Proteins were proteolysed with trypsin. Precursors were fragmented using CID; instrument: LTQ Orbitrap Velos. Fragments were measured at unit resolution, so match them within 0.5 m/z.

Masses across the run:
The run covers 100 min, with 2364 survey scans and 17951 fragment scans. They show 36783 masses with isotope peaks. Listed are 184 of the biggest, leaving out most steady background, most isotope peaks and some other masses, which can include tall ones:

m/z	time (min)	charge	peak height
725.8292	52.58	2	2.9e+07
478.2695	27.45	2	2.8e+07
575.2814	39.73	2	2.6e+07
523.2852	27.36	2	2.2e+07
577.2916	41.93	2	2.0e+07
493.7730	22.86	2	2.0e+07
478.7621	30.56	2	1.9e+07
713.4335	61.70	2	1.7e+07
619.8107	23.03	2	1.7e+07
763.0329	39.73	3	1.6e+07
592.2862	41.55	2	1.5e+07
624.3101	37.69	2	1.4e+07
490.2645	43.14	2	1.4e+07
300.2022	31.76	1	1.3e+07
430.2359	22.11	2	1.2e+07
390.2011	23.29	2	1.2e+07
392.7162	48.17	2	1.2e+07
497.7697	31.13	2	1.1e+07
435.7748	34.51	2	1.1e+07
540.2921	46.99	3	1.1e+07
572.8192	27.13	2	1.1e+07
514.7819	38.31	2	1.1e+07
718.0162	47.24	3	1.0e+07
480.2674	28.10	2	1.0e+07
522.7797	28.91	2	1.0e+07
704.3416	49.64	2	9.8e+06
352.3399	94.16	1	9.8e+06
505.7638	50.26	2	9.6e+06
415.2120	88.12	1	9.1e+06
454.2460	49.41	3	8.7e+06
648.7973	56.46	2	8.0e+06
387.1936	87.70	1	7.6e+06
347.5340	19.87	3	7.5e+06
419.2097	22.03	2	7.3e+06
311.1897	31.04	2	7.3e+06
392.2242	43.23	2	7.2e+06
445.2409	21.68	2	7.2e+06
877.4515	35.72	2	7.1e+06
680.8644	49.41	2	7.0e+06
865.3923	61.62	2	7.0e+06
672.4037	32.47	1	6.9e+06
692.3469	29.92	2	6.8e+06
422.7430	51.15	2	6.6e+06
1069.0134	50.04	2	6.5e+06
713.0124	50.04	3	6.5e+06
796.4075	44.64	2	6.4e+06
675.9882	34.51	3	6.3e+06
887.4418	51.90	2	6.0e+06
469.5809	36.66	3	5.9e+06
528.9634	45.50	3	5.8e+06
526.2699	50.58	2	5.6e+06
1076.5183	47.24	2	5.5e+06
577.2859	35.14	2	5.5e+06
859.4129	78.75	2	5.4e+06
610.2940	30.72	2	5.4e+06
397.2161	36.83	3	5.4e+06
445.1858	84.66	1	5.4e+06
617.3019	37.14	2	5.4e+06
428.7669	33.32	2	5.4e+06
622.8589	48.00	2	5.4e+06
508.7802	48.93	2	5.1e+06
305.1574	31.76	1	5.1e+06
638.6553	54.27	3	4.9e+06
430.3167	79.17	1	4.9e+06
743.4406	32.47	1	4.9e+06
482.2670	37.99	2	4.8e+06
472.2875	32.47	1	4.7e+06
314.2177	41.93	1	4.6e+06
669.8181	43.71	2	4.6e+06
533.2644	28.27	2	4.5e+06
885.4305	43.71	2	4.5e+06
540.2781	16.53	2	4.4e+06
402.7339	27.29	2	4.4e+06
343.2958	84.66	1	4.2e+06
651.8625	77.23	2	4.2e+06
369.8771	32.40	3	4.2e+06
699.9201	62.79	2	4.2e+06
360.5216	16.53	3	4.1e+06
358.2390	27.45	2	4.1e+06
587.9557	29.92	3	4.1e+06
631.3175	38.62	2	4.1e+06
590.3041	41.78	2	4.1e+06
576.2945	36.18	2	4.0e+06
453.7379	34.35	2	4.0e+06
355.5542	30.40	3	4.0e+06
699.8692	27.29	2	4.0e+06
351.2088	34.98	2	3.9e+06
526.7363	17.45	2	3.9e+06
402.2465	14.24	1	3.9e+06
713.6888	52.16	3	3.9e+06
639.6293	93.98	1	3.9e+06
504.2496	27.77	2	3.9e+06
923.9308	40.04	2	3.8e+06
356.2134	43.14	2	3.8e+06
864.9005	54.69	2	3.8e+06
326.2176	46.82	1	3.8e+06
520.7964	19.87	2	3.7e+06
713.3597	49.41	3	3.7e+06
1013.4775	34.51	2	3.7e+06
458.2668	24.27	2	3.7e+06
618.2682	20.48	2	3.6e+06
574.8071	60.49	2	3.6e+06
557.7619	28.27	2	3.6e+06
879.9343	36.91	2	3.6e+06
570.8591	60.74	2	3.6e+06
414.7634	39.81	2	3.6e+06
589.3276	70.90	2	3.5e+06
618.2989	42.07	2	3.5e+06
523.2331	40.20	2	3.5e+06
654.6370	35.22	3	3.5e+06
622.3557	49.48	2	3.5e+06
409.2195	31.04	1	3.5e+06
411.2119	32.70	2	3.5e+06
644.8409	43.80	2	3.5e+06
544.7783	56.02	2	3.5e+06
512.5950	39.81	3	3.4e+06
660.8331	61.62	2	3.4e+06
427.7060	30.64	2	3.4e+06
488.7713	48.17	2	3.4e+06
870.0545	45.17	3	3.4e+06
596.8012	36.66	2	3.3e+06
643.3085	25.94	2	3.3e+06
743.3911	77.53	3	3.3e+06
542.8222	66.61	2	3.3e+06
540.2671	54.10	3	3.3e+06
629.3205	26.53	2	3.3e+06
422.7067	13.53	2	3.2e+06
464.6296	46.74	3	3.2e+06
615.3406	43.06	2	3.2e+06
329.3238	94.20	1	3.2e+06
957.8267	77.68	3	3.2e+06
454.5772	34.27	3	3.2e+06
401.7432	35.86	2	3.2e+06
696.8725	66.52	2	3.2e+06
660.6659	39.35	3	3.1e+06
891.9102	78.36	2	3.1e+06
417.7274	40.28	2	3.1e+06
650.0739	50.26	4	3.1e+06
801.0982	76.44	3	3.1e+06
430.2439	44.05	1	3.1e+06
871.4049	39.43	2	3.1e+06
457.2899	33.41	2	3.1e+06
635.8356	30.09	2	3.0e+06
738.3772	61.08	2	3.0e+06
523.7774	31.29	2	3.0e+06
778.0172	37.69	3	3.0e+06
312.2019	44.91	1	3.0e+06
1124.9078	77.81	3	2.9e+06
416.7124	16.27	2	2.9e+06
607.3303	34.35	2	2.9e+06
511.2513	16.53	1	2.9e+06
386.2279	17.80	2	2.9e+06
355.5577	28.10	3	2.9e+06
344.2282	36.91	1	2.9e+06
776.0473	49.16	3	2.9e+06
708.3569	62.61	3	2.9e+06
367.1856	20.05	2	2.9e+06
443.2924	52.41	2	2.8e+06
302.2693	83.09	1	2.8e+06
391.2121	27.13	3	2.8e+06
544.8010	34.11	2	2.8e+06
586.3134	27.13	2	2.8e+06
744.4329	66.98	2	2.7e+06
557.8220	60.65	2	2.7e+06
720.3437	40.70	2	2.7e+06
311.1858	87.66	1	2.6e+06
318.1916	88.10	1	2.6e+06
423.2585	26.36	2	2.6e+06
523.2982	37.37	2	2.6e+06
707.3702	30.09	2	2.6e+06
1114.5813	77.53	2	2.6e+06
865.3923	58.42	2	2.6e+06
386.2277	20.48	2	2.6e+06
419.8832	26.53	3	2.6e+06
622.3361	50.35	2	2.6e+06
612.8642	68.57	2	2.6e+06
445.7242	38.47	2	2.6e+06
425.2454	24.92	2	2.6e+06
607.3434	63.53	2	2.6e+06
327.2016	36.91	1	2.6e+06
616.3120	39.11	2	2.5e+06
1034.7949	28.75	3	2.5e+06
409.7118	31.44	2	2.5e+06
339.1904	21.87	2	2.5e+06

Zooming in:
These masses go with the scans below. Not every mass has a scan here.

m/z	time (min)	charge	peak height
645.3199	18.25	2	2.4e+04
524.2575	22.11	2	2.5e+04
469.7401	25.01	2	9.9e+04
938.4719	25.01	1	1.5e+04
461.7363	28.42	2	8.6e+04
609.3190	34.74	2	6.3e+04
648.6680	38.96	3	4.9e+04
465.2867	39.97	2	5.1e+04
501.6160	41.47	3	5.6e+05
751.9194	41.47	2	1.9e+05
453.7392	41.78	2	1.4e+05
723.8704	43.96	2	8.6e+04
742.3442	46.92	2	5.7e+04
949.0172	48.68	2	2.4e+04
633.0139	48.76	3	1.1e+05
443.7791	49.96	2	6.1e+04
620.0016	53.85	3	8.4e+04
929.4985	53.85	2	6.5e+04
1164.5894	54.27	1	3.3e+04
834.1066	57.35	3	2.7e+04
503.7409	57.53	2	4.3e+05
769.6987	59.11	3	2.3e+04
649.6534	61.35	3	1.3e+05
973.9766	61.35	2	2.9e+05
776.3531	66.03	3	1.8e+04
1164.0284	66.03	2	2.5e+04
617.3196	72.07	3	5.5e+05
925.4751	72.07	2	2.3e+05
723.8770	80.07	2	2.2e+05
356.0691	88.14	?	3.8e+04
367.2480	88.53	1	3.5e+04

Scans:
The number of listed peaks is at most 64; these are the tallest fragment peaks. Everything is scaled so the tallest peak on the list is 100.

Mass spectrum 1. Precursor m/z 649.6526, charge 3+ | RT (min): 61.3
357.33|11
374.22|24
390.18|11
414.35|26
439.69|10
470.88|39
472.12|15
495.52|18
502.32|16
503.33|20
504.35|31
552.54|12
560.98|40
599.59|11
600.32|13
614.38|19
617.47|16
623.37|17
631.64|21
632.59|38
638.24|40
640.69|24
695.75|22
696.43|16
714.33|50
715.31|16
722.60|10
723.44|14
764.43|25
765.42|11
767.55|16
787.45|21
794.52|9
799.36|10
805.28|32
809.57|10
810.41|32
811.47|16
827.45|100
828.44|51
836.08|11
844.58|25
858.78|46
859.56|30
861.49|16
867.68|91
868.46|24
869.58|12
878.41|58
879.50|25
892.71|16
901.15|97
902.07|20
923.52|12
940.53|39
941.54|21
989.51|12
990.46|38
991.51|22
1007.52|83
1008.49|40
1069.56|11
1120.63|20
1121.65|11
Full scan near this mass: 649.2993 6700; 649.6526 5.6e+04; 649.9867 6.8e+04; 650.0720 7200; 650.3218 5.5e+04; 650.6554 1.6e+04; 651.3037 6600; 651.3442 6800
Peak assignments:
m/z 374.22: y3 +NLK
m/z 502.32: y4 +Q
m/z 764.43: y6 +DF
m/z 878.41: y7 +N
m/z 1007.52: y8 +E
m/z 504.35: y8++
m/z 1120.63: y9 +I
m/z 560.98: y9++
m/z 617.47: y10++ +L
m/z 867.68: y14++
m/z 600.32: b5
m/z 714.33: b6 +N
m/z 827.45: b7 +L
m/z 940.53: b8 +I
m/z 470.88: b8++
m/z 1069.56: b9 +E
m/z 723.44: b12++ +NDF
m/z 787.45: b13++ +Q
m/z 844.58: b14++ +N
m/z 901.15: b15++ +L
m/z 810.41: b7-NH3
m/z 715.31: b6 isotope
m/z 765.42: y6 isotope
m/z 811.47: b7-NH3 isotope
m/z 828.44: b7 isotope
m/z 879.50: y7 isotope
m/z 941.54: b8 isotope
m/z 1008.49: y8 isotope
m/z 1121.65: y9 isotope
Proposed sequence: NVEEQNLIENDFQNLK
Est. probability: 0.99

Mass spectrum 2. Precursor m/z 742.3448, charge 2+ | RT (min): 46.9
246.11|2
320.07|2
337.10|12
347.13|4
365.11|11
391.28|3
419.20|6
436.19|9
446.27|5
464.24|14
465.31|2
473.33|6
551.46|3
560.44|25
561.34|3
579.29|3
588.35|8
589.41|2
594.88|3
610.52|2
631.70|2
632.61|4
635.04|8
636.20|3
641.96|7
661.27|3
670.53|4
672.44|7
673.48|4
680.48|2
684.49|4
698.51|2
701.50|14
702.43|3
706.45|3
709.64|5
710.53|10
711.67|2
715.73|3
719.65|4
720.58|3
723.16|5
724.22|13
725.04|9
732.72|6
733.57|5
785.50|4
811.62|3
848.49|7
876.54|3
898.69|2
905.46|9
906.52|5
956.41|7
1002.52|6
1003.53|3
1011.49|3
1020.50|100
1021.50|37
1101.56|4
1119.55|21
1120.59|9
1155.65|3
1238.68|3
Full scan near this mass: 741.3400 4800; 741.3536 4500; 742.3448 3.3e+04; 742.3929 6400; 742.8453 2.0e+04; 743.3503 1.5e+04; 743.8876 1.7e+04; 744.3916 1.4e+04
Peak assignments:
m/z 246.11: y2 +AR
m/z 473.33: y4 +NI
m/z 588.35: y5 +D
m/z 701.50: y6 +L
m/z 848.49: y7 +M[Oxidation]
m/z 905.46: y8 +G
m/z 1020.50: y9 +N[Deamidated]
m/z 1119.55: y10 +V
m/z 560.44: y10++
m/z 641.96: y11++ +Y
m/z 365.11: b4
m/z 464.24: b5 +V
m/z 579.29: b6 +N[Deamidated]
m/z 1011.49: b10
m/z 1238.68: b12 +NI
m/z 684.49: y6-NH3
m/z 1002.52: y9-H2O
m/z 1101.56: y10-H2O
m/z 347.13: b4-H2O
m/z 446.27: b5-H2O
m/z 337.10: a4
m/z 436.19: a5
m/z 465.31: b5 isotope
m/z 589.41: y5 isotope
m/z 702.43: y6 isotope
m/z 906.52: y8 isotope
m/z 1021.50: y9 isotope
m/z 1120.59: y10 isotope
Proposed sequence: SGGYVN[Deamidated]GM[Oxidation]LDNIAR
Est. probability: 0.99

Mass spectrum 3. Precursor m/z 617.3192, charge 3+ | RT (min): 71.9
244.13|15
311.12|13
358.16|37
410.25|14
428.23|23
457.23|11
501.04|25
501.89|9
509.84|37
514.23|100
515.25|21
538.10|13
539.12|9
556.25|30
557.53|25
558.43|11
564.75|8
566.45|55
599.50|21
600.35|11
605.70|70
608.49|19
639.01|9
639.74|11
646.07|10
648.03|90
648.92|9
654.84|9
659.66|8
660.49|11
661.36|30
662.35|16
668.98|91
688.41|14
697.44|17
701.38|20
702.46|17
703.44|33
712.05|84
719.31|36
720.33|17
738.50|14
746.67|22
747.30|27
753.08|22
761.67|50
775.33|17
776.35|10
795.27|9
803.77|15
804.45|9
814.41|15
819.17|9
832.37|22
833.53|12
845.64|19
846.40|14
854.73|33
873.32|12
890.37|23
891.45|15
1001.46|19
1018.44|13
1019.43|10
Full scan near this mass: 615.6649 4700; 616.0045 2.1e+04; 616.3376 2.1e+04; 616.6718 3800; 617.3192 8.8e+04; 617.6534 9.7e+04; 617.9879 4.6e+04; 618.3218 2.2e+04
Peak assignments:
m/z 244.13: y2 +PK
m/z 358.16: y3 +N
m/z 457.23: y4 +V
m/z 514.23: y5 +G
m/z 661.36: y6 +F
m/z 775.33: y7 +N
m/z 890.37: y8 +D
m/z 1018.44: y9 +Q
m/z 509.84: y9++
m/z 566.45: y10++ +L
m/z 648.03: y11++ +Y
m/z 712.05: y12++ +Q
m/z 761.67: y13++ +V
m/z 854.73: y15++ +SV
m/z 428.23: b5
m/z 556.25: b6 +Q
m/z 719.31: b7 +Y
m/z 832.37: b8 +L
m/z 668.98: b12++
m/z 697.44: b13++ +G
m/z 747.30: b14++ +V
m/z 803.77: b15++ +N
m/z 1001.46: y9-NH3
m/z 311.12: b4-H2O
m/z 814.41: b8-H2O
m/z 688.41: b13-H2O++
m/z 515.25: y5 isotope
m/z 662.35: y6 isotope
m/z 720.33: b7 isotope
m/z 776.35: y7 isotope
m/z 833.53: b8 isotope
m/z 891.45: y8 isotope
m/z 1019.43: y9 isotope
Proposed sequence: AASVVQYLQDNFGVNPK
Est. probability: 0.99

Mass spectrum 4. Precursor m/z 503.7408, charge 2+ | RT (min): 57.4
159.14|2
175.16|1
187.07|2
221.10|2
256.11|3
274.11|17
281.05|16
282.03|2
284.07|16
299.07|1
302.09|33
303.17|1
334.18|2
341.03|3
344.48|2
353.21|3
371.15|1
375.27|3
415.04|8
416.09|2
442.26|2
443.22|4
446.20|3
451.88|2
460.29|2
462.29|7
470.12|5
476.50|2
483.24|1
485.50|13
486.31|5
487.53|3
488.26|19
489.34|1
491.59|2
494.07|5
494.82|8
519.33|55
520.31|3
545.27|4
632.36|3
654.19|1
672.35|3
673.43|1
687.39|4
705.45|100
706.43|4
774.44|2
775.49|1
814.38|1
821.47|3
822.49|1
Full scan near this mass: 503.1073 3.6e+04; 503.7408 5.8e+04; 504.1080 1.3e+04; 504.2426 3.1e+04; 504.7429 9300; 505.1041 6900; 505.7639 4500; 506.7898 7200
Peak assignments:
m/z 175.16: y1 +R
m/z 375.27: y3 +TV
m/z 462.29: y4 +S
m/z 519.33: y5 +G
m/z 705.45: y6 +W
m/z 353.21: y6++
m/z 302.09: b2 +DW
m/z 488.26: b3 +W
m/z 545.27: b4 +G
m/z 632.36: b5 +S
m/z 256.11: y2-H2O
m/z 687.39: y6-H2O
m/z 284.07: b2-H2O
m/z 470.12: b3-H2O
m/z 274.11: a2
m/z 460.29: a3
m/z 494.82: prec-H2O++
m/z 489.34: b3 isotope
m/z 520.31: y5 isotope
m/z 706.43: y6 isotope
Proposed sequence: DWWGSTVR
Est. probability: 0.99

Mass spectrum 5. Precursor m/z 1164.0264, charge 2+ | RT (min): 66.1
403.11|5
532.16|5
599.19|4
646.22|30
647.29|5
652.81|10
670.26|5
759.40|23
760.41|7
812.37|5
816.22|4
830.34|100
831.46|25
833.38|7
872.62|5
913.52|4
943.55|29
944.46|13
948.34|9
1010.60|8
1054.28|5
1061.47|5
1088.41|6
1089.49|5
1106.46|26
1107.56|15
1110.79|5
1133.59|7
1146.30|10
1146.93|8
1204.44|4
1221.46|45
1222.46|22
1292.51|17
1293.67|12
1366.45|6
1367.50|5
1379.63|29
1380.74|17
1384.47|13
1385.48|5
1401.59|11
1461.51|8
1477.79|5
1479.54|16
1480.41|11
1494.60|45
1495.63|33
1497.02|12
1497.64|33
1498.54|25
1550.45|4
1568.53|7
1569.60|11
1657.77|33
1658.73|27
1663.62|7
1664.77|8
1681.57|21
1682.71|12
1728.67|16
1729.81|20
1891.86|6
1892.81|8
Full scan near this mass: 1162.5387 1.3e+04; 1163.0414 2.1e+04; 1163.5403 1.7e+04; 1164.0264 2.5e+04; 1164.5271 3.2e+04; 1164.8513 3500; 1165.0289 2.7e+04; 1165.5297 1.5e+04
Peak assignments:
m/z 403.11: y3 +DLR
m/z 532.16: y4 +E
m/z 646.22: y5 +N
m/z 759.40: y6 +L
m/z 830.34: y7 +A
m/z 943.55: y8 +I
m/z 1221.46: y10 +DY
m/z 1292.51: y11 +A
m/z 1379.63: y12 +S
m/z 1494.60: y13 +D
m/z 1657.77: y14 +Y
m/z 1728.67: y15 +A
m/z 1891.86: y16 +Y
m/z 1010.60: y17++ +Q
m/z 599.19: b5
m/z 670.26: b6 +A
m/z 833.38: b7 +Y
m/z 948.34: b8 +D
m/z 1384.47: b12
m/z 1497.64: b13 +I
m/z 1568.53: b14 +A
m/z 1681.57: b15 +L
m/z 812.37: y7-H2O
m/z 1477.79: y13-NH3
m/z 816.22: b7-NH3
m/z 1366.45: b12-H2O
m/z 1479.54: b13-H2O
m/z 1550.45: b14-H2O
m/z 1663.62: b15-H2O
m/z 1106.46: y9 or b10
m/z 647.29: y5 isotope
m/z 760.41: y6 isotope
m/z 831.46: y7 isotope
m/z 944.46: y8 isotope
m/z 1222.46: y10 isotope
m/z 1293.67: y11 isotope
m/z 1380.74: y12 isotope
m/z 1385.48: b12 isotope
m/z 1480.41: b13-H2O isotope
m/z 1495.63: y13 isotope
m/z 1498.54: b13 isotope
m/z 1658.73: y14 isotope
m/z 1682.71: b15 isotope
m/z 1729.81: y15 isotope
m/z 1892.81: y16 isotope
Proposed sequence: GYSQYAYDSADYIALNEDLR
Est. probability: 0.99

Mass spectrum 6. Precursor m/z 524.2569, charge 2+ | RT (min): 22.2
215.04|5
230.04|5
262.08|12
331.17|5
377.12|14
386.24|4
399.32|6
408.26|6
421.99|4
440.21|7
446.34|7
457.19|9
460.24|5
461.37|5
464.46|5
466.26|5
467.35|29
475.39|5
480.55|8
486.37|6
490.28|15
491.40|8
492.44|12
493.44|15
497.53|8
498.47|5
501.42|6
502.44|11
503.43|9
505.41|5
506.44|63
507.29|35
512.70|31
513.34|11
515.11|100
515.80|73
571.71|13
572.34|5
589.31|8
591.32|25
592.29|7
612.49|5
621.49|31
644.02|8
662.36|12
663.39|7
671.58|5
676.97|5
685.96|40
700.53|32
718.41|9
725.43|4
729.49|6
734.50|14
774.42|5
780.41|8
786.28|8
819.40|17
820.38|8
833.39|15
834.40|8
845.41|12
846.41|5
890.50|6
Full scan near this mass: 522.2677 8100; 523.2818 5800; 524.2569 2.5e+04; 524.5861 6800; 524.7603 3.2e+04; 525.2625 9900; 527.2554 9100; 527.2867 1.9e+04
Peak assignments:
m/z 262.08: y2 +SR
m/z 377.12: y3 +D
m/z 490.28: y4 +I
m/z 591.32: y5 +T
m/z 662.36: y6 +A
m/z 833.39: y8 +GN
m/z 215.04: b2 +VD
m/z 386.24: b4 +GN
m/z 457.19: b5 +A
m/z 786.28: b8 +TID
m/z 440.21: b5-NH3
m/z 845.41: a9
m/z 515.11: prec-H2O++
m/z 592.29: y5 isotope
m/z 663.39: y6 isotope
m/z 834.40: y8 isotope
Proposed sequence: VDGNATIDSR
Est. probability: 0.99

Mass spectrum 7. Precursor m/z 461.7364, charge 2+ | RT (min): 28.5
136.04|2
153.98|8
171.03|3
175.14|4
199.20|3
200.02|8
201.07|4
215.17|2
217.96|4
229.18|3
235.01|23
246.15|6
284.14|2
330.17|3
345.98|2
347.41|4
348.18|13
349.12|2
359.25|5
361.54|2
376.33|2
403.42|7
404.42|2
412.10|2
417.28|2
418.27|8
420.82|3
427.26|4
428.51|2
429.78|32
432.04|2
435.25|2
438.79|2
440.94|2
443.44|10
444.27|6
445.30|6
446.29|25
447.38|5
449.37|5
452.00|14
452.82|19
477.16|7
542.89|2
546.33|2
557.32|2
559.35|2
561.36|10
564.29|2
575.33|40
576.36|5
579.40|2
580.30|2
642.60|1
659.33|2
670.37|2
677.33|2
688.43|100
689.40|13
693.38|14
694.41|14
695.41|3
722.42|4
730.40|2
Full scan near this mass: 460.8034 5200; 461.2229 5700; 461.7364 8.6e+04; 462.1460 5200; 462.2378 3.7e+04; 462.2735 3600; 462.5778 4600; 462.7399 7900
Peak assignments:
m/z 175.14: y1 +R
m/z 246.15: y2 +A
m/z 359.25: y3 +I
m/z 446.29: y4 +S
m/z 575.33: y5 +E
m/z 688.43: y6 +L
m/z 418.27: y7++ +M[Oxidation]
m/z 235.01: b2 +SM[Oxidation]
m/z 348.18: b3 +L
m/z 477.16: b4 +E
m/z 564.29: b5 +S
m/z 677.33: b6 +I
m/z 229.18: y2-NH3
m/z 330.17: b3-H2O
m/z 659.33: b6-H2O
m/z 452.82: prec-H2O++
m/z 447.38: y4 isotope
m/z 576.36: y5 isotope
m/z 689.40: y6 isotope
Proposed sequence: SM[Oxidation]LESIAR
Est. probability: 0.99

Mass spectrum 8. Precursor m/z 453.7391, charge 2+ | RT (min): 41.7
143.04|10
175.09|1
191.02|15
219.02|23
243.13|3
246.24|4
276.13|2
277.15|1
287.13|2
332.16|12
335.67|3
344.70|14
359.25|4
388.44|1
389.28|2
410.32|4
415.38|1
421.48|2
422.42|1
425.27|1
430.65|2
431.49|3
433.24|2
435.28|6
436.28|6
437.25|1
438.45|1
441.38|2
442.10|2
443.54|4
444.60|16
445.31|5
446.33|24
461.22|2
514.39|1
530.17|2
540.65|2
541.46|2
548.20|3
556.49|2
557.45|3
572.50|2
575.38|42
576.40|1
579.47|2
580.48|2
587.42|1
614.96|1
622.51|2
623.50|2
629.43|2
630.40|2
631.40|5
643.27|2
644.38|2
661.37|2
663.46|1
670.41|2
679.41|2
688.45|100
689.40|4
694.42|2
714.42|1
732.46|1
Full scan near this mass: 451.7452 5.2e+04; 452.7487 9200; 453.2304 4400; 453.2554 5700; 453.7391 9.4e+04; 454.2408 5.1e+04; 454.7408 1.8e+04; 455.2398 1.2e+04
Against scan 7, the neutral mass is about 15.99 Da lighter. Shared peaks include that scan's y2, y3, y4, y5 and y6. Shifted by that mass: that scan's b2 to 219.02, b3 to 332.16, b4 to 461.22, b5 to 548.20, b6 to 661.37.
Peak assignments:
m/z 246.24: y2 +AR
m/z 359.25: y3 +I
m/z 446.33: y4 +S
m/z 575.38: y5 +E
m/z 688.45: y6 +L
m/z 344.70: y6++
m/z 410.32: y7++ +M
m/z 219.02: b2 +SM
m/z 332.16: b3 +L
m/z 461.22: b4 +E
m/z 548.20: b5 +S
m/z 661.37: b6 +I
m/z 670.41: y6-H2O
m/z 530.17: b5-H2O
m/z 643.27: b6-H2O
m/z 191.02: a2
m/z 444.60: prec-H2O++
m/z 576.40: y5 isotope
m/z 689.40: y6 isotope
Proposed sequence: SMLESIAR
Est. probability: 0.99

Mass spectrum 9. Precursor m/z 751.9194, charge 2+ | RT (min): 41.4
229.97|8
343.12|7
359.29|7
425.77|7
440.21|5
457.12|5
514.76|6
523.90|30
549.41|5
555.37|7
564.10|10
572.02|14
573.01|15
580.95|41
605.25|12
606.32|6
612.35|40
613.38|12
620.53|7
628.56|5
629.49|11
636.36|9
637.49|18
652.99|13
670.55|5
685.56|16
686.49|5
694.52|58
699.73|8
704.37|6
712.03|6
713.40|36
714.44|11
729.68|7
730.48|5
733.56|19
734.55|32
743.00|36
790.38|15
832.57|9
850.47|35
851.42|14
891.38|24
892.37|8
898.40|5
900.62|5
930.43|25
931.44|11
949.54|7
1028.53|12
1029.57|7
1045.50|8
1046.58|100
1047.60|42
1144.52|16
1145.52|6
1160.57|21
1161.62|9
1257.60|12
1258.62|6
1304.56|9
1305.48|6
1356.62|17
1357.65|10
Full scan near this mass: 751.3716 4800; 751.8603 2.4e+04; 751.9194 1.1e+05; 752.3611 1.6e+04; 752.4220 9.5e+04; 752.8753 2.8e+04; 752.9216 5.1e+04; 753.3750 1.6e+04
Peak assignments:
m/z 359.29: y3 +LVK
m/z 612.35: y6 +PGV
m/z 713.40: y7 +T
m/z 850.47: y8 +H
m/z 425.77: y8++
m/z 949.54: y9 +V
m/z 1046.58: y10 +P
m/z 523.90: y10++
m/z 1160.57: y11 +N
m/z 580.95: y11++
m/z 637.49: y12++ +I
m/z 694.52: y13++ +N
m/z 229.97: b2 +DN
m/z 343.12: b3 +I
m/z 457.12: b4 +N
m/z 790.38: b7 +PVH
m/z 891.38: b8 +T
m/z 1045.50: b10 +PG
m/z 1144.52: b11 +V
m/z 573.01: b11++
m/z 1257.60: b12 +L
m/z 629.49: b12++
m/z 1356.62: b13 +V
m/z 1028.53: y10-H2O
m/z 572.02: y11-H2O++
m/z 685.56: y13-H2O++
m/z 636.36: b6-NH3
m/z 743.00: prec-H2O++
m/z 613.38: y6 isotope
m/z 714.44: y7 isotope
m/z 851.42: y8 isotope
m/z 892.37: b8 isotope
m/z 1047.60: y10 isotope
m/z 1145.52: b11 isotope
m/z 1161.62: y11 isotope
m/z 1258.62: b12 isotope
m/z 1357.65: b13 isotope
Proposed sequence: DNINPVHTPGVLVK
Est. probability: 0.99

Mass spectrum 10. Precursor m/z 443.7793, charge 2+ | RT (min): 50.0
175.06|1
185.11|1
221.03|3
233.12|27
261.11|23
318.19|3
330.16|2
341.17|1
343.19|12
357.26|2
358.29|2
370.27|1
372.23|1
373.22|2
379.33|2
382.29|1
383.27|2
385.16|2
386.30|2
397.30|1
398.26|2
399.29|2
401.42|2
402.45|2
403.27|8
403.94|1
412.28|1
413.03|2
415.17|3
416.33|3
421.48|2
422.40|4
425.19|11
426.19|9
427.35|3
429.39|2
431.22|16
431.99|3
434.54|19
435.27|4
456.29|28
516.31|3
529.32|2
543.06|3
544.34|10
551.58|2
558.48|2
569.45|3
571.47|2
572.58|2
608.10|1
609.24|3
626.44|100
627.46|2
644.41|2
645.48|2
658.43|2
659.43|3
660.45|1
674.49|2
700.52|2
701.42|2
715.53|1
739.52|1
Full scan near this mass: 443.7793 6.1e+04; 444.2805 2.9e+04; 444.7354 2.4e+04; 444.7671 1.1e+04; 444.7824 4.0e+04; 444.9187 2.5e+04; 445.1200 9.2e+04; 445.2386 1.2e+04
Peak assignments:
m/z 343.19: y3 +PAR
m/z 456.29: y4 +I
m/z 569.45: y5 +I
m/z 626.44: y6 +G
m/z 261.11: b2 +FI
m/z 318.19: b3 +G
m/z 431.22: b4 +I
m/z 544.34: b5 +I
m/z 233.12: a2
m/z 403.27: a4
m/z 516.31: a5
m/z 434.54: prec-H2O++
m/z 627.46: y6 isotope
Proposed sequence: FIGIIPAR
Est. probability: 0.99

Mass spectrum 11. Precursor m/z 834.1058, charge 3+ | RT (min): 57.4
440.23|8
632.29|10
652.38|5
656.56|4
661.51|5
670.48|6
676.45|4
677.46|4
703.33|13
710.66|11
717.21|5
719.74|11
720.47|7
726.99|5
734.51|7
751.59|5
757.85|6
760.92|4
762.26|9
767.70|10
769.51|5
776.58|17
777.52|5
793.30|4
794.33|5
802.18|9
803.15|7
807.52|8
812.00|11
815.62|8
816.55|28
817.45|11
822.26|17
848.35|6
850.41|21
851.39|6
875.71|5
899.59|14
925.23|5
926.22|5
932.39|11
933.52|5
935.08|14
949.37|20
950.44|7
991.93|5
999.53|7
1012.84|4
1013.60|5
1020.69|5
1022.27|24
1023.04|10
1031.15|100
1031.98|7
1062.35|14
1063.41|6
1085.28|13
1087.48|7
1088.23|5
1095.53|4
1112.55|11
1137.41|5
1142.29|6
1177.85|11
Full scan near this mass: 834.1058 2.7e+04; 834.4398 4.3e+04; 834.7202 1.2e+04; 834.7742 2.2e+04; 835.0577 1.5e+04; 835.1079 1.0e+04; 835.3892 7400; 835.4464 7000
Peak assignments:
m/z 632.29: y6
m/z 703.33: y7 +A
m/z 850.41: y8 +F
m/z 949.37: y9 +V
m/z 1031.15: y20++
m/z 1087.48: y21++ +L
m/z 440.23: b5
m/z 652.38: b7 +PN[Deamidated]
m/z 670.48: b14++
m/z 776.58: b16++ +VI
m/z 899.59: b18++ +VF
m/z 935.08: b19++ +A
m/z 1020.69: b21++ +NG
m/z 1085.28: b22++ +E
m/z 932.39: y9-NH3
m/z 1177.85: b24++ or y23-H2O++
m/z 851.39: y8 isotope
m/z 933.52: y9-NH3 isotope
m/z 950.44: y9 isotope
Proposed sequence: GAVVLPN[Deamidated]GTGKDQTVIVFANGENAK
Est. probability: 0.95

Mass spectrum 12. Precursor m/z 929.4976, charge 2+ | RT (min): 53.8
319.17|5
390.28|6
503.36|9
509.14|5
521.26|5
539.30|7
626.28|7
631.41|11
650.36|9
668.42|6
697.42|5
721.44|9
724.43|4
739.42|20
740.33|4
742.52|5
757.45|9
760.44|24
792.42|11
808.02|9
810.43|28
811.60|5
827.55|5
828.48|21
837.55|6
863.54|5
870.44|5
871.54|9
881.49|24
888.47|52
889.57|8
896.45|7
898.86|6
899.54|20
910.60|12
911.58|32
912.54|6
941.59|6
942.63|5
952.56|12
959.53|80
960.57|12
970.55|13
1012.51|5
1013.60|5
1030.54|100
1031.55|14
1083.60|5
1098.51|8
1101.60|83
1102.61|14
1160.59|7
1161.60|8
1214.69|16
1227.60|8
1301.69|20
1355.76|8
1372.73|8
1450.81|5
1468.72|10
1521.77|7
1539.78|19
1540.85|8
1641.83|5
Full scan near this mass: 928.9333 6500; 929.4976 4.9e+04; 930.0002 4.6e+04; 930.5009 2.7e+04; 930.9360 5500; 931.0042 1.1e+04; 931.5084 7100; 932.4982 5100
Peak assignments:
m/z 319.17: y3 +TAK
m/z 390.28: y4 +A
m/z 503.36: y5 +L
m/z 631.41: y6 +Q
m/z 760.44: y7 +E
m/z 888.47: y8 +Q
m/z 959.53: y9 +A
m/z 1030.54: y10 +A
m/z 1101.60: y11 +A
m/z 1214.69: y12 +L
m/z 1301.69: y13 +S
m/z 1372.73: y14 +A
m/z 837.55: y17++ +ATE
m/z 757.45: b8
m/z 828.48: b9 +A
m/z 899.54: b10 +A
m/z 970.55: b11 +A
m/z 1098.51: b12 +Q
m/z 1227.60: b13 +E
m/z 1468.72: b15 +QL
m/z 1539.78: b16 +A
m/z 870.44: y8-H2O
m/z 941.59: y9-H2O
m/z 1012.51: y10-H2O
m/z 1083.60: y11-H2O
m/z 539.30: b6-H2O
m/z 626.28: b7-H2O
m/z 739.42: b8-H2O
m/z 810.43: b9-H2O
m/z 881.49: b10-H2O
m/z 952.56: b11-H2O
m/z 1450.81: b15-H2O
m/z 1521.77: b16-H2O
m/z 871.54: a10 or y8-NH3
m/z 740.33: b8-H2O isotope
m/z 811.60: b9-H2O isotope
m/z 889.57: y8 isotope
m/z 960.57: y9 isotope
m/z 1031.55: y10 isotope
m/z 1102.61: y11 isotope
m/z 1540.85: b16 isotope
Proposed sequence: LAATEASLAAAQEQLATAK
Est. probability: 0.99

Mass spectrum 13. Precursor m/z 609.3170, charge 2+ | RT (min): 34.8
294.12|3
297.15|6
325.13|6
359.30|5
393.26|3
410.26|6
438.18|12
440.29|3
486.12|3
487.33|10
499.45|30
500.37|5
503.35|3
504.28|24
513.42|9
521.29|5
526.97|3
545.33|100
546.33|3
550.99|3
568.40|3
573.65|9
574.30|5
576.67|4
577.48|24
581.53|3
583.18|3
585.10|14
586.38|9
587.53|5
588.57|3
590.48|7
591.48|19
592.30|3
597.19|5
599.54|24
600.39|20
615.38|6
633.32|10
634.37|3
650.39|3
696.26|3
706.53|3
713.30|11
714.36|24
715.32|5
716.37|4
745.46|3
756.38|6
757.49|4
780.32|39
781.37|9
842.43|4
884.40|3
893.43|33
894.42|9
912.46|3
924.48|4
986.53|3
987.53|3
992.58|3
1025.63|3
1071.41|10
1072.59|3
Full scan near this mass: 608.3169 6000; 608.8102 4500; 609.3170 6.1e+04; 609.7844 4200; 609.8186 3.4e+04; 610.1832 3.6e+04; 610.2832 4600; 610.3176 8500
Peak assignments:
m/z 294.12: y2 +M[Oxidation]K
m/z 504.28: y4 +PI
m/z 633.32: y5 +E
m/z 780.32: y6 +M[Oxidation]
m/z 893.43: y7 +L
m/z 992.58: y8 +V
m/z 545.33: y9++ +P
m/z 573.65: y10++ +G
m/z 325.13: b4
m/z 438.18: b5 +L
m/z 714.36: b7 +M[Oxidation]E
m/z 924.48: b9 +PI
m/z 1071.41: b10 +M[Oxidation]
m/z 487.33: y4-NH3
m/z 615.38: y5-H2O
m/z 696.26: b7-H2O
m/z 297.15: a4
m/z 410.26: a5
m/z 634.37: y5 isotope
m/z 715.32: b7 isotope
m/z 781.37: y6 isotope
m/z 894.42: y7 isotope
Proposed sequence: AGPVLM[Oxidation]EPIM[Oxidation]K
Est. probability: 0.99

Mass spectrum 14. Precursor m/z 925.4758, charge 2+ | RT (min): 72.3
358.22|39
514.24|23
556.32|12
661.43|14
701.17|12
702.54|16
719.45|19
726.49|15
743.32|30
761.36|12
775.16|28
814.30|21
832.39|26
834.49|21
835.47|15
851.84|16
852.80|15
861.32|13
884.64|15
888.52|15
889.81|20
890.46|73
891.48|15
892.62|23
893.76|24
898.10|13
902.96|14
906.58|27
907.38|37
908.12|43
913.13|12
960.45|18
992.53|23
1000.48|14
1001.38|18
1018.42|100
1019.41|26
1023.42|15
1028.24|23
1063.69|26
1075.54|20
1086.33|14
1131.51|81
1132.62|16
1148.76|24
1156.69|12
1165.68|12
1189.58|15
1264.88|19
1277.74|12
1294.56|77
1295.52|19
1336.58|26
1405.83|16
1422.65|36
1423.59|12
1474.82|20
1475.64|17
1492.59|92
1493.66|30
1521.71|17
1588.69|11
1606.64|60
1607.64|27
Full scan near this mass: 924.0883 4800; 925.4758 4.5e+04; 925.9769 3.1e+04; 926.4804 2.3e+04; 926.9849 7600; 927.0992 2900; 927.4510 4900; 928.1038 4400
Same neutral mass as scan 3, in a different charge state and at about the same time. The peaks in common include scan 3's b7, b8, y3, y5, y6, y8, y9 and y13++.
Peak assignments:
m/z 358.22: y3 +NPK
m/z 514.24: y5 +GV
m/z 661.43: y6 +F
m/z 890.46: y8 +DN
m/z 1018.42: y9 +Q
m/z 1131.51: y10 +L
m/z 1294.56: y11 +Y
m/z 1422.65: y12 +Q
m/z 1521.71: y13 +V
m/z 761.36: y13++
m/z 889.81: y16++ +ASV
m/z 556.32: b6
m/z 719.45: b7 +Y
m/z 832.39: b8 +L
m/z 960.45: b9 +Q
m/z 1075.54: b10 +D
m/z 1189.58: b11 +N
m/z 1336.58: b12 +F
m/z 1492.59: b14 +GV
m/z 1606.64: b15 +N
m/z 1001.38: y9-NH3
m/z 814.30: b8-H2O
m/z 1588.69: b15-H2O
m/z 891.48: y8 isotope
m/z 1019.41: y9 isotope
m/z 1132.62: y10 isotope
m/z 1295.52: y11 isotope
m/z 1423.59: y12 isotope
m/z 1493.66: b14 isotope
m/z 1607.64: b15 isotope
Proposed sequence: AASVVQYLQDNFGVNPK
Est. probability: 0.99

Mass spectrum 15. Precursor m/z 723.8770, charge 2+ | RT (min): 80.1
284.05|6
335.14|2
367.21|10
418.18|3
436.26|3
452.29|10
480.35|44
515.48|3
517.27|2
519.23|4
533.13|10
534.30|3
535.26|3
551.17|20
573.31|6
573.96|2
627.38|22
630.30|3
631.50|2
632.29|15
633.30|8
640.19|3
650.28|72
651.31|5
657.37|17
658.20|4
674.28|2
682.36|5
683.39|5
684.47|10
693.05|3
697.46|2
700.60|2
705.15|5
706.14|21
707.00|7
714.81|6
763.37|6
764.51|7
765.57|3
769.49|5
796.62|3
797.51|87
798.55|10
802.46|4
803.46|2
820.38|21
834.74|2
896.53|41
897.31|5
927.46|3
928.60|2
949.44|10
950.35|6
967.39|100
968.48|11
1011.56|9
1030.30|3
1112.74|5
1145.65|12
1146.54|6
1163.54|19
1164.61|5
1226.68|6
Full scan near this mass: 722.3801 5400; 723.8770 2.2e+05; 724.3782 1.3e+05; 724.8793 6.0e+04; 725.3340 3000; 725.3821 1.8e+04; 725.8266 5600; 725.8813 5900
Peak assignments:
m/z 335.14: y3 +NSD
m/z 436.26: y4 +T
m/z 551.17: y5 +D
m/z 650.28: y6 +V
m/z 763.37: y7 +I
m/z 820.38: y8 +G
m/z 967.39: y9 +F
m/z 1163.54: y11 +PV
m/z 284.05: b3 +LGI
m/z 480.35: b5 +PV
m/z 627.38: b6 +F
m/z 684.47: b7 +G
m/z 797.51: b8 +I
m/z 896.53: b9 +V
m/z 1011.56: b10 +D
m/z 1112.74: b11 +T
m/z 1226.68: b12 +N
m/z 418.18: y4-H2O
m/z 533.13: y5-H2O
m/z 632.29: y6-H2O
m/z 949.44: y9-H2O
m/z 452.29: a5
m/z 769.49: a8
m/z 534.30: y5-H2O isotope
m/z 651.31: y6 isotope
m/z 798.55: b8 isotope
m/z 968.48: y9 isotope
m/z 1164.61: y11 isotope
Proposed sequence: LGIPVFGIVDTNSD
Est. probability: 0.99

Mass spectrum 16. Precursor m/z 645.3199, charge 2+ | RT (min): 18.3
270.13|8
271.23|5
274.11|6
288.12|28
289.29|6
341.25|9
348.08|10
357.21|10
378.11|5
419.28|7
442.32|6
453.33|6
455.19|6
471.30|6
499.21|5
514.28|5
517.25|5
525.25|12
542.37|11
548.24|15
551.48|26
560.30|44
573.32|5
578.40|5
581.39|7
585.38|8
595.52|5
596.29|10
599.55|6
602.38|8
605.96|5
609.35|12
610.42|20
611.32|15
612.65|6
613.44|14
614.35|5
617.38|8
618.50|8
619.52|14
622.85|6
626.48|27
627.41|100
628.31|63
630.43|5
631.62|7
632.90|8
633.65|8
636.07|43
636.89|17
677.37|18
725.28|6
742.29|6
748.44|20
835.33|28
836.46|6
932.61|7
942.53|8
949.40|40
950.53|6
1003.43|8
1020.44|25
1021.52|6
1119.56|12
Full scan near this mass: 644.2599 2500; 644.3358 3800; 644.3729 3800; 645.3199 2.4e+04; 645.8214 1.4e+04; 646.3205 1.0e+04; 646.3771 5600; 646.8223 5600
Peak assignments:
m/z 348.08: y3 +NSK
m/z 419.28: y4 +A
m/z 548.24: y5 +E
m/z 677.37: y6 +E
m/z 748.44: y7 +A
m/z 835.33: y8 +S
m/z 949.40: y9 +N
m/z 1020.44: y10 +A
m/z 1119.56: y11 +V
m/z 560.30: y11++
m/z 270.13: b3 +AVV
m/z 341.25: b4 +A
m/z 455.19: b5 +N
m/z 542.37: b6 +S
m/z 613.44: b7 +A
m/z 742.29: b8 +E
m/z 942.53: b10 +EA
m/z 1003.43: y10-NH3
m/z 551.48: y11-H2O++
m/z 525.25: b6-NH3
m/z 596.29: b7-NH3
m/z 725.28: b8-NH3
m/z 514.28: a6
m/z 585.38: a7
m/z 636.07: prec-H2O++
m/z 614.35: b7 isotope
m/z 836.46: y8 isotope
m/z 950.53: y9 isotope
m/z 1021.52: y10 isotope
Proposed sequence: AVVANSAEEANSK
Est. probability: 0.99

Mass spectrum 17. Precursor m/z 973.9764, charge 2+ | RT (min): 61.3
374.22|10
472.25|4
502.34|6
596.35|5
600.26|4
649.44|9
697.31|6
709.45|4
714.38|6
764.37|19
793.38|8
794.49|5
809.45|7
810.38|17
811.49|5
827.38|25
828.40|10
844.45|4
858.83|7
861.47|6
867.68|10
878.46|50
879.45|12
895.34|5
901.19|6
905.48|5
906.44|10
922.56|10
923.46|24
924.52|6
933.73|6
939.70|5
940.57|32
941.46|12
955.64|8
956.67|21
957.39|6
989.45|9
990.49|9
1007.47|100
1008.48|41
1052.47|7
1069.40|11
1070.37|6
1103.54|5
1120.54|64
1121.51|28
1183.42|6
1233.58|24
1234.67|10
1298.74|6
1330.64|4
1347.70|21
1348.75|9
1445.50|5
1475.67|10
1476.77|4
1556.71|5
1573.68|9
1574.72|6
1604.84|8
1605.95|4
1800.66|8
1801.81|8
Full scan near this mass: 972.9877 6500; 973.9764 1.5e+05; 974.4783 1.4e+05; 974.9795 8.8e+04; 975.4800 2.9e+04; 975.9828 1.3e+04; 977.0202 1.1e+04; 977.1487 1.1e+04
The same neutral mass as scan 1, in a different charge state and at about the same time. The peaks in common include that scan's b9, y3, y4, y6, y7, y8, y9 and y14++.
Peak assignments:
m/z 374.22: y3 +NLK
m/z 502.34: y4 +Q
m/z 649.44: y5 +F
m/z 764.37: y6 +D
m/z 878.46: y7 +N
m/z 1007.47: y8 +E
m/z 1120.54: y9 +I
m/z 1233.58: y10 +L
m/z 1347.70: y11 +N
m/z 1475.67: y12 +Q
m/z 1604.84: y13 +E
m/z 867.68: y14++ +E
m/z 472.25: b4
m/z 600.26: b5 +Q
m/z 714.38: b6 +N
m/z 827.38: b7 +L
m/z 940.57: b8 +I
m/z 1069.40: b9 +E
m/z 1183.42: b10 +N
m/z 1298.74: b11 +D
m/z 1445.50: b12 +F
m/z 1573.68: b13 +Q
m/z 861.47: y7-NH3
m/z 989.45: y8-H2O
m/z 1103.54: y9-NH3
m/z 1330.64: y11-NH3
m/z 697.31: b6-NH3
m/z 809.45: b7-H2O
m/z 810.38: b7-NH3
m/z 922.56: b8-H2O
m/z 923.46: b8-NH3
m/z 1052.47: b9-NH3
m/z 1556.71: b13-NH3
m/z 811.49: b7-NH3 isotope
m/z 828.40: b7 isotope
m/z 879.45: y7 isotope
m/z 924.52: b8-NH3 isotope
m/z 941.46: b8 isotope
m/z 1008.48: y8 isotope
m/z 1070.37: b9 isotope
m/z 1121.51: y9 isotope
m/z 1234.67: y10 isotope
m/z 1348.75: y11 isotope
m/z 1476.77: y12 isotope
m/z 1574.72: b13 isotope
m/z 1605.95: y13 isotope
Proposed sequence: NVEEQNLIENDFQNLK
Est. probability: 0.99

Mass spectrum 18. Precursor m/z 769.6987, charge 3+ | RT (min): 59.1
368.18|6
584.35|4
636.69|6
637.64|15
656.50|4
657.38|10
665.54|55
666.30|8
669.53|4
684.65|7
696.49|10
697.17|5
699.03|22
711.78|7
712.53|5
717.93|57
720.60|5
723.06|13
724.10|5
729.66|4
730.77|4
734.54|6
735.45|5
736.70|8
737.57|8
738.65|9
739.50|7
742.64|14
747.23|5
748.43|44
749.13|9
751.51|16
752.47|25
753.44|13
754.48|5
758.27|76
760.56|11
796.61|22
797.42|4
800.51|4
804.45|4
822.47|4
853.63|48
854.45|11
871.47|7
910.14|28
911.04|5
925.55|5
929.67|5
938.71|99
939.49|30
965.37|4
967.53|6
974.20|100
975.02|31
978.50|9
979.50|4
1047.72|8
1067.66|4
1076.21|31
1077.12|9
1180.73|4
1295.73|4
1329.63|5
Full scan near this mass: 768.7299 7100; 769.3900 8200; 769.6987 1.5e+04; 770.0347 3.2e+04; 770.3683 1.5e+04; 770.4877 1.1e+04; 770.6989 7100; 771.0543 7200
Peak assignments:
m/z 657.38: y6
m/z 804.45: y7 +F
m/z 967.53: y8 +Y
m/z 1329.63: y12
m/z 665.54: y12++
m/z 723.06: y13++ +D
m/z 796.61: y14++ +F
m/z 853.63: y15++ +N
m/z 910.14: y16++ +L
m/z 938.71: y17++ +G
m/z 974.20: y18++ +A
m/z 1047.72: y19++ +M[Oxidation]
m/z 699.03: y19+++
m/z 1076.21: y20++ +G
m/z 717.93: y20+++
m/z 978.50: b10
m/z 752.47: b15++
m/z 584.35: b7-H2O
m/z 979.50: b10 isotope
Proposed sequence: GVGM[Oxidation]AGLNFDGPAHYFPVQEGK
Est. probability: 0.99

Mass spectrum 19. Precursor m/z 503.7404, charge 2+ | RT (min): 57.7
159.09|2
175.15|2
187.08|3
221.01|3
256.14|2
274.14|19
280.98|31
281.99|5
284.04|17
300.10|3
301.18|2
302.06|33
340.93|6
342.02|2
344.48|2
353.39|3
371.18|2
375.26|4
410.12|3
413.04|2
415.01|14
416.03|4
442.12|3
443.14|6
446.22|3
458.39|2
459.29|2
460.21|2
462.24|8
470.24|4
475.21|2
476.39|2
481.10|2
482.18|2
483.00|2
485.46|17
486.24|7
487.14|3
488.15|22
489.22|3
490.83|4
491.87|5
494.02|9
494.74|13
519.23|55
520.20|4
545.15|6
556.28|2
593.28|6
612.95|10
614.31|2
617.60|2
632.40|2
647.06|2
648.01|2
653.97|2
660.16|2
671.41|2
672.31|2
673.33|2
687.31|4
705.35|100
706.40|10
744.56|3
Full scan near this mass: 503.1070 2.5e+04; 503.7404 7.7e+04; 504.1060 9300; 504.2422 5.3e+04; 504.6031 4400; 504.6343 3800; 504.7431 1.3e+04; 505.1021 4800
The same precursor as scan 4 and at about the same time. Recurring here: that scan's b2, b3, b4, y1, y3, y4, y5 and y6.
Peak assignments:
m/z 175.15: y1 +R
m/z 274.14: y2 +V
m/z 375.26: y3 +T
m/z 462.24: y4 +S
m/z 519.23: y5 +G
m/z 705.35: y6 +W
m/z 302.06: b2 +DW
m/z 488.15: b3 +W
m/z 545.15: b4 +G
m/z 256.14: y2-H2O
m/z 687.31: y6-H2O
m/z 284.04: b2-H2O
m/z 470.24: b3-H2O
m/z 494.74: prec-H2O++
m/z 159.09: imm(W)
m/z 489.22: b3 isotope
m/z 520.20: y5 isotope
m/z 706.40: y6 isotope
Proposed sequence: DWWGSTVR
Est. probability: 0.99

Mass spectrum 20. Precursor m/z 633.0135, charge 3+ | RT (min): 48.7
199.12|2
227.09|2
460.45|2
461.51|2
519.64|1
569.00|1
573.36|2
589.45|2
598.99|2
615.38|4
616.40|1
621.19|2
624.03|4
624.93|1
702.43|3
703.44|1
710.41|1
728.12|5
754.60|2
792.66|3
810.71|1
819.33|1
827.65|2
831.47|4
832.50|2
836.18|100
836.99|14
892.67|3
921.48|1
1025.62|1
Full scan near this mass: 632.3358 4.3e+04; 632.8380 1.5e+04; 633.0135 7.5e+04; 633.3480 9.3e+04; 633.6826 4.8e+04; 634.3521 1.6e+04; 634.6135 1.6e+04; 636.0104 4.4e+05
Peak assignments:
m/z 702.43: y6
m/z 831.47: y7 +E
m/z 728.12: y13++
m/z 792.66: y14++ +E
m/z 836.18: y15++ +S
m/z 892.67: y16++ +I
m/z 227.09: b2 +LI
m/z 199.12: a2
m/z 703.44: y6 isotope
m/z 832.50: y7 isotope
Proposed sequence: LISENKPANVEEALEIK
Est. probability: 0.99

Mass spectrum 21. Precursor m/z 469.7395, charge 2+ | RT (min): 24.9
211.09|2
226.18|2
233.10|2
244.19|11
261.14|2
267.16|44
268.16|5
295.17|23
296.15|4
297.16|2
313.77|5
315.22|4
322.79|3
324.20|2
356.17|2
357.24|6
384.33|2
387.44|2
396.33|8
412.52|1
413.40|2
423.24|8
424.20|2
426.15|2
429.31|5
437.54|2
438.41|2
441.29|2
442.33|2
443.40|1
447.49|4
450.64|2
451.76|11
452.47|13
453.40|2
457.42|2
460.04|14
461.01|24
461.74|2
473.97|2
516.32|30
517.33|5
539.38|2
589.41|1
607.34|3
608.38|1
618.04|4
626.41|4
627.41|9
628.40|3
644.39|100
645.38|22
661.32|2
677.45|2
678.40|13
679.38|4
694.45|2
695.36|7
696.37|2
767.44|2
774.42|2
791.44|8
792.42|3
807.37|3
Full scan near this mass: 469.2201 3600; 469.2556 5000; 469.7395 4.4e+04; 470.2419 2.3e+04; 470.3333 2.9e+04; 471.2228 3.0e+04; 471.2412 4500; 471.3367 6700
Peak assignments:
m/z 244.19: y2 +PK
m/z 315.22: y3 +A
m/z 429.31: y4 +N
m/z 516.32: y5 +S
m/z 644.39: y6 +Q
m/z 322.79: y6++
m/z 791.44: y7 +F
m/z 396.33: y7++
m/z 295.17: b2 +FF
m/z 423.24: b3 +Q
m/z 695.36: b6 +SNA
m/z 792.42: b7 +P
m/z 626.41: y6-H2O
m/z 627.41: y6-NH3
m/z 607.34: b5-NH3
m/z 678.40: b6-NH3
m/z 267.16: a2
m/z 461.01: prec-H2O++
m/z 424.20: b3 isotope
m/z 517.33: y5 isotope
m/z 608.38: b5-NH3 isotope
m/z 628.40: y6-NH3 isotope
m/z 645.38: y6 isotope
m/z 679.38: b6-NH3 isotope
m/z 696.37: b6 isotope
Proposed sequence: FFQSNAPK
Est. probability: 0.99

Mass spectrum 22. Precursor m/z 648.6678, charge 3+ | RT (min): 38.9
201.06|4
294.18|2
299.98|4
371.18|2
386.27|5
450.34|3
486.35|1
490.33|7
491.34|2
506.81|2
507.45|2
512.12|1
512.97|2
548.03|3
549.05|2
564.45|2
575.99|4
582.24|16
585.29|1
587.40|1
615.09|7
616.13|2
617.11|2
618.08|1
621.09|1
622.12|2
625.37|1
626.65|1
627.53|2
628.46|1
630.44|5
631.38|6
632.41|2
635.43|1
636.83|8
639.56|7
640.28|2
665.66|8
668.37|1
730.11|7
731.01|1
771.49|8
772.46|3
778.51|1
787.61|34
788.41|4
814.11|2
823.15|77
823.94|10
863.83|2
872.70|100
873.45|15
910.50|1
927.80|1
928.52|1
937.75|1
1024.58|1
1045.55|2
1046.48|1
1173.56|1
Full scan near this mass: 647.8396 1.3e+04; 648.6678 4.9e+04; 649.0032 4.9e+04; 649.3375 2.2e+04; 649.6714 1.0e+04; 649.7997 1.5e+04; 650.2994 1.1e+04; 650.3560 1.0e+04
Peak assignments:
m/z 771.49: y8
m/z 386.27: y8++
m/z 450.34: y9++ +K
m/z 665.66: y13++
m/z 730.11: y14++ +E
m/z 787.61: y15++ +D
m/z 823.15: y16++ +A
m/z 872.70: y17++ +V
m/z 582.24: y17+++
m/z 201.06: b2 +AE
m/z 299.98: b3 +V
m/z 1045.55: b10
m/z 772.46: y8 isotope
m/z 1046.48: b10 isotope
Proposed sequence: AEVADETTDLKPGSVVANK
Est. probability: 0.99

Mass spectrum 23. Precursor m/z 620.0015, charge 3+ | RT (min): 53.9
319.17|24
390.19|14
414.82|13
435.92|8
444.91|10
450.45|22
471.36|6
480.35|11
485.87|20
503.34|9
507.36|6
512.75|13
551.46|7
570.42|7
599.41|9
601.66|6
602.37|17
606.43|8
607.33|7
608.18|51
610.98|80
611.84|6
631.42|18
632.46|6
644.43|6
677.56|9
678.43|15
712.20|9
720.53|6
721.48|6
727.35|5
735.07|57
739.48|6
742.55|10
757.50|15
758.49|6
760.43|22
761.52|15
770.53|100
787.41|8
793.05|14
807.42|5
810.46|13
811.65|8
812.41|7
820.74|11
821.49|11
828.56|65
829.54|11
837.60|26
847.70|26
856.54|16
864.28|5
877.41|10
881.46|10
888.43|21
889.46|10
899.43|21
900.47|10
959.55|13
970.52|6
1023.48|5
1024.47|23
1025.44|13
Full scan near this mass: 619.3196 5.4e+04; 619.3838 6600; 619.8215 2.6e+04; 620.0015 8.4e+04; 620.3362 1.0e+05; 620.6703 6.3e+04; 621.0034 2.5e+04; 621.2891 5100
Same neutral mass as scan 12, in a different charge state and at about the same time. Recurring here: that scan's y3, y4, y5, y6, y7, y8, y9 and y17++.
Peak assignments:
m/z 319.17: y3 +TAK
m/z 390.19: y4 +A
m/z 503.34: y5 +L
m/z 631.42: y6 +Q
m/z 760.43: y7 +E
m/z 888.43: y8 +Q
m/z 444.91: y8++
m/z 959.55: y9 +A
m/z 480.35: y9++
m/z 551.46: y11++ +AA
m/z 608.18: y12++ +L
m/z 837.60: y17++
m/z 644.43: b7
m/z 757.50: b8 +L
m/z 414.82: b9++ +A
m/z 899.43: b10 +A
m/z 450.45: b10++
m/z 970.52: b11 +A
m/z 485.87: b11++
m/z 735.07: b15++
m/z 770.53: b16++ +A
m/z 856.54: b18++ +TA
m/z 471.36: y9-H2O++
m/z 739.48: b8-H2O
m/z 810.46: b9-H2O
m/z 881.46: b10-H2O
m/z 828.56: b9 or y17-H2O++
m/z 632.46: y6 isotope
m/z 758.49: b8 isotope
m/z 811.65: b9-H2O isotope
m/z 889.46: y8 isotope
m/z 900.47: b10 isotope
Proposed sequence: LAATEASLAAAQEQLATAK
Est. probability: 0.99

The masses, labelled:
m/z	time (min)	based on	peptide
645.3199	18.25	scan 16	AVVANSAEEANSK
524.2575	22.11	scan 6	VDGNATIDSR
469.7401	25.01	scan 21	FFQSNAPK
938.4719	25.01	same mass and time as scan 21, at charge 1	FFQSNAPK
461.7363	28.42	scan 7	SM[Oxidation]LESIAR
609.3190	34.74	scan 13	AGPVLM[Oxidation]EPIM[Oxidation]K
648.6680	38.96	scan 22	AEVADETTDLKPGSVVANK
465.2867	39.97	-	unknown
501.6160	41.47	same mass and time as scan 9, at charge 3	DNINPVHTPGVLVK
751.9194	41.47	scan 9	DNINPVHTPGVLVK
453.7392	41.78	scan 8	SMLESIAR
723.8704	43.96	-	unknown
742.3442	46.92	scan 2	SGGYVN[Deamidated]GM[Oxidation]LDNIAR
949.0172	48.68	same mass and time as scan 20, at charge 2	LISENKPANVEEALEIK
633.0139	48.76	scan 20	LISENKPANVEEALEIK
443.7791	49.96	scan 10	FIGIIPAR
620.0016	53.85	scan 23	LAATEASLAAAQEQLATAK
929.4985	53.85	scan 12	LAATEASLAAAQEQLATAK
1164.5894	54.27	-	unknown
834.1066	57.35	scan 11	GAVVLPN[Deamidated]GTGKDQTVIVFANGENAK
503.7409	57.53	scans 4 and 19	DWWGSTVR
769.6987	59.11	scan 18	GVGM[Oxidation]AGLNFDGPAHYFPVQEGK
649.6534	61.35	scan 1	NVEEQNLIENDFQNLK
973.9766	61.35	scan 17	NVEEQNLIENDFQNLK
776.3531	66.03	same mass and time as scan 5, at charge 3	GYSQYAYDSADYIALNEDLR
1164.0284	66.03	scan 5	GYSQYAYDSADYIALNEDLR
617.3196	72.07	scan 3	AASVVQYLQDNFGVNPK
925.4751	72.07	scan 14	AASVVQYLQDNFGVNPK
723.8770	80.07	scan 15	LGIPVFGIVDTNSD
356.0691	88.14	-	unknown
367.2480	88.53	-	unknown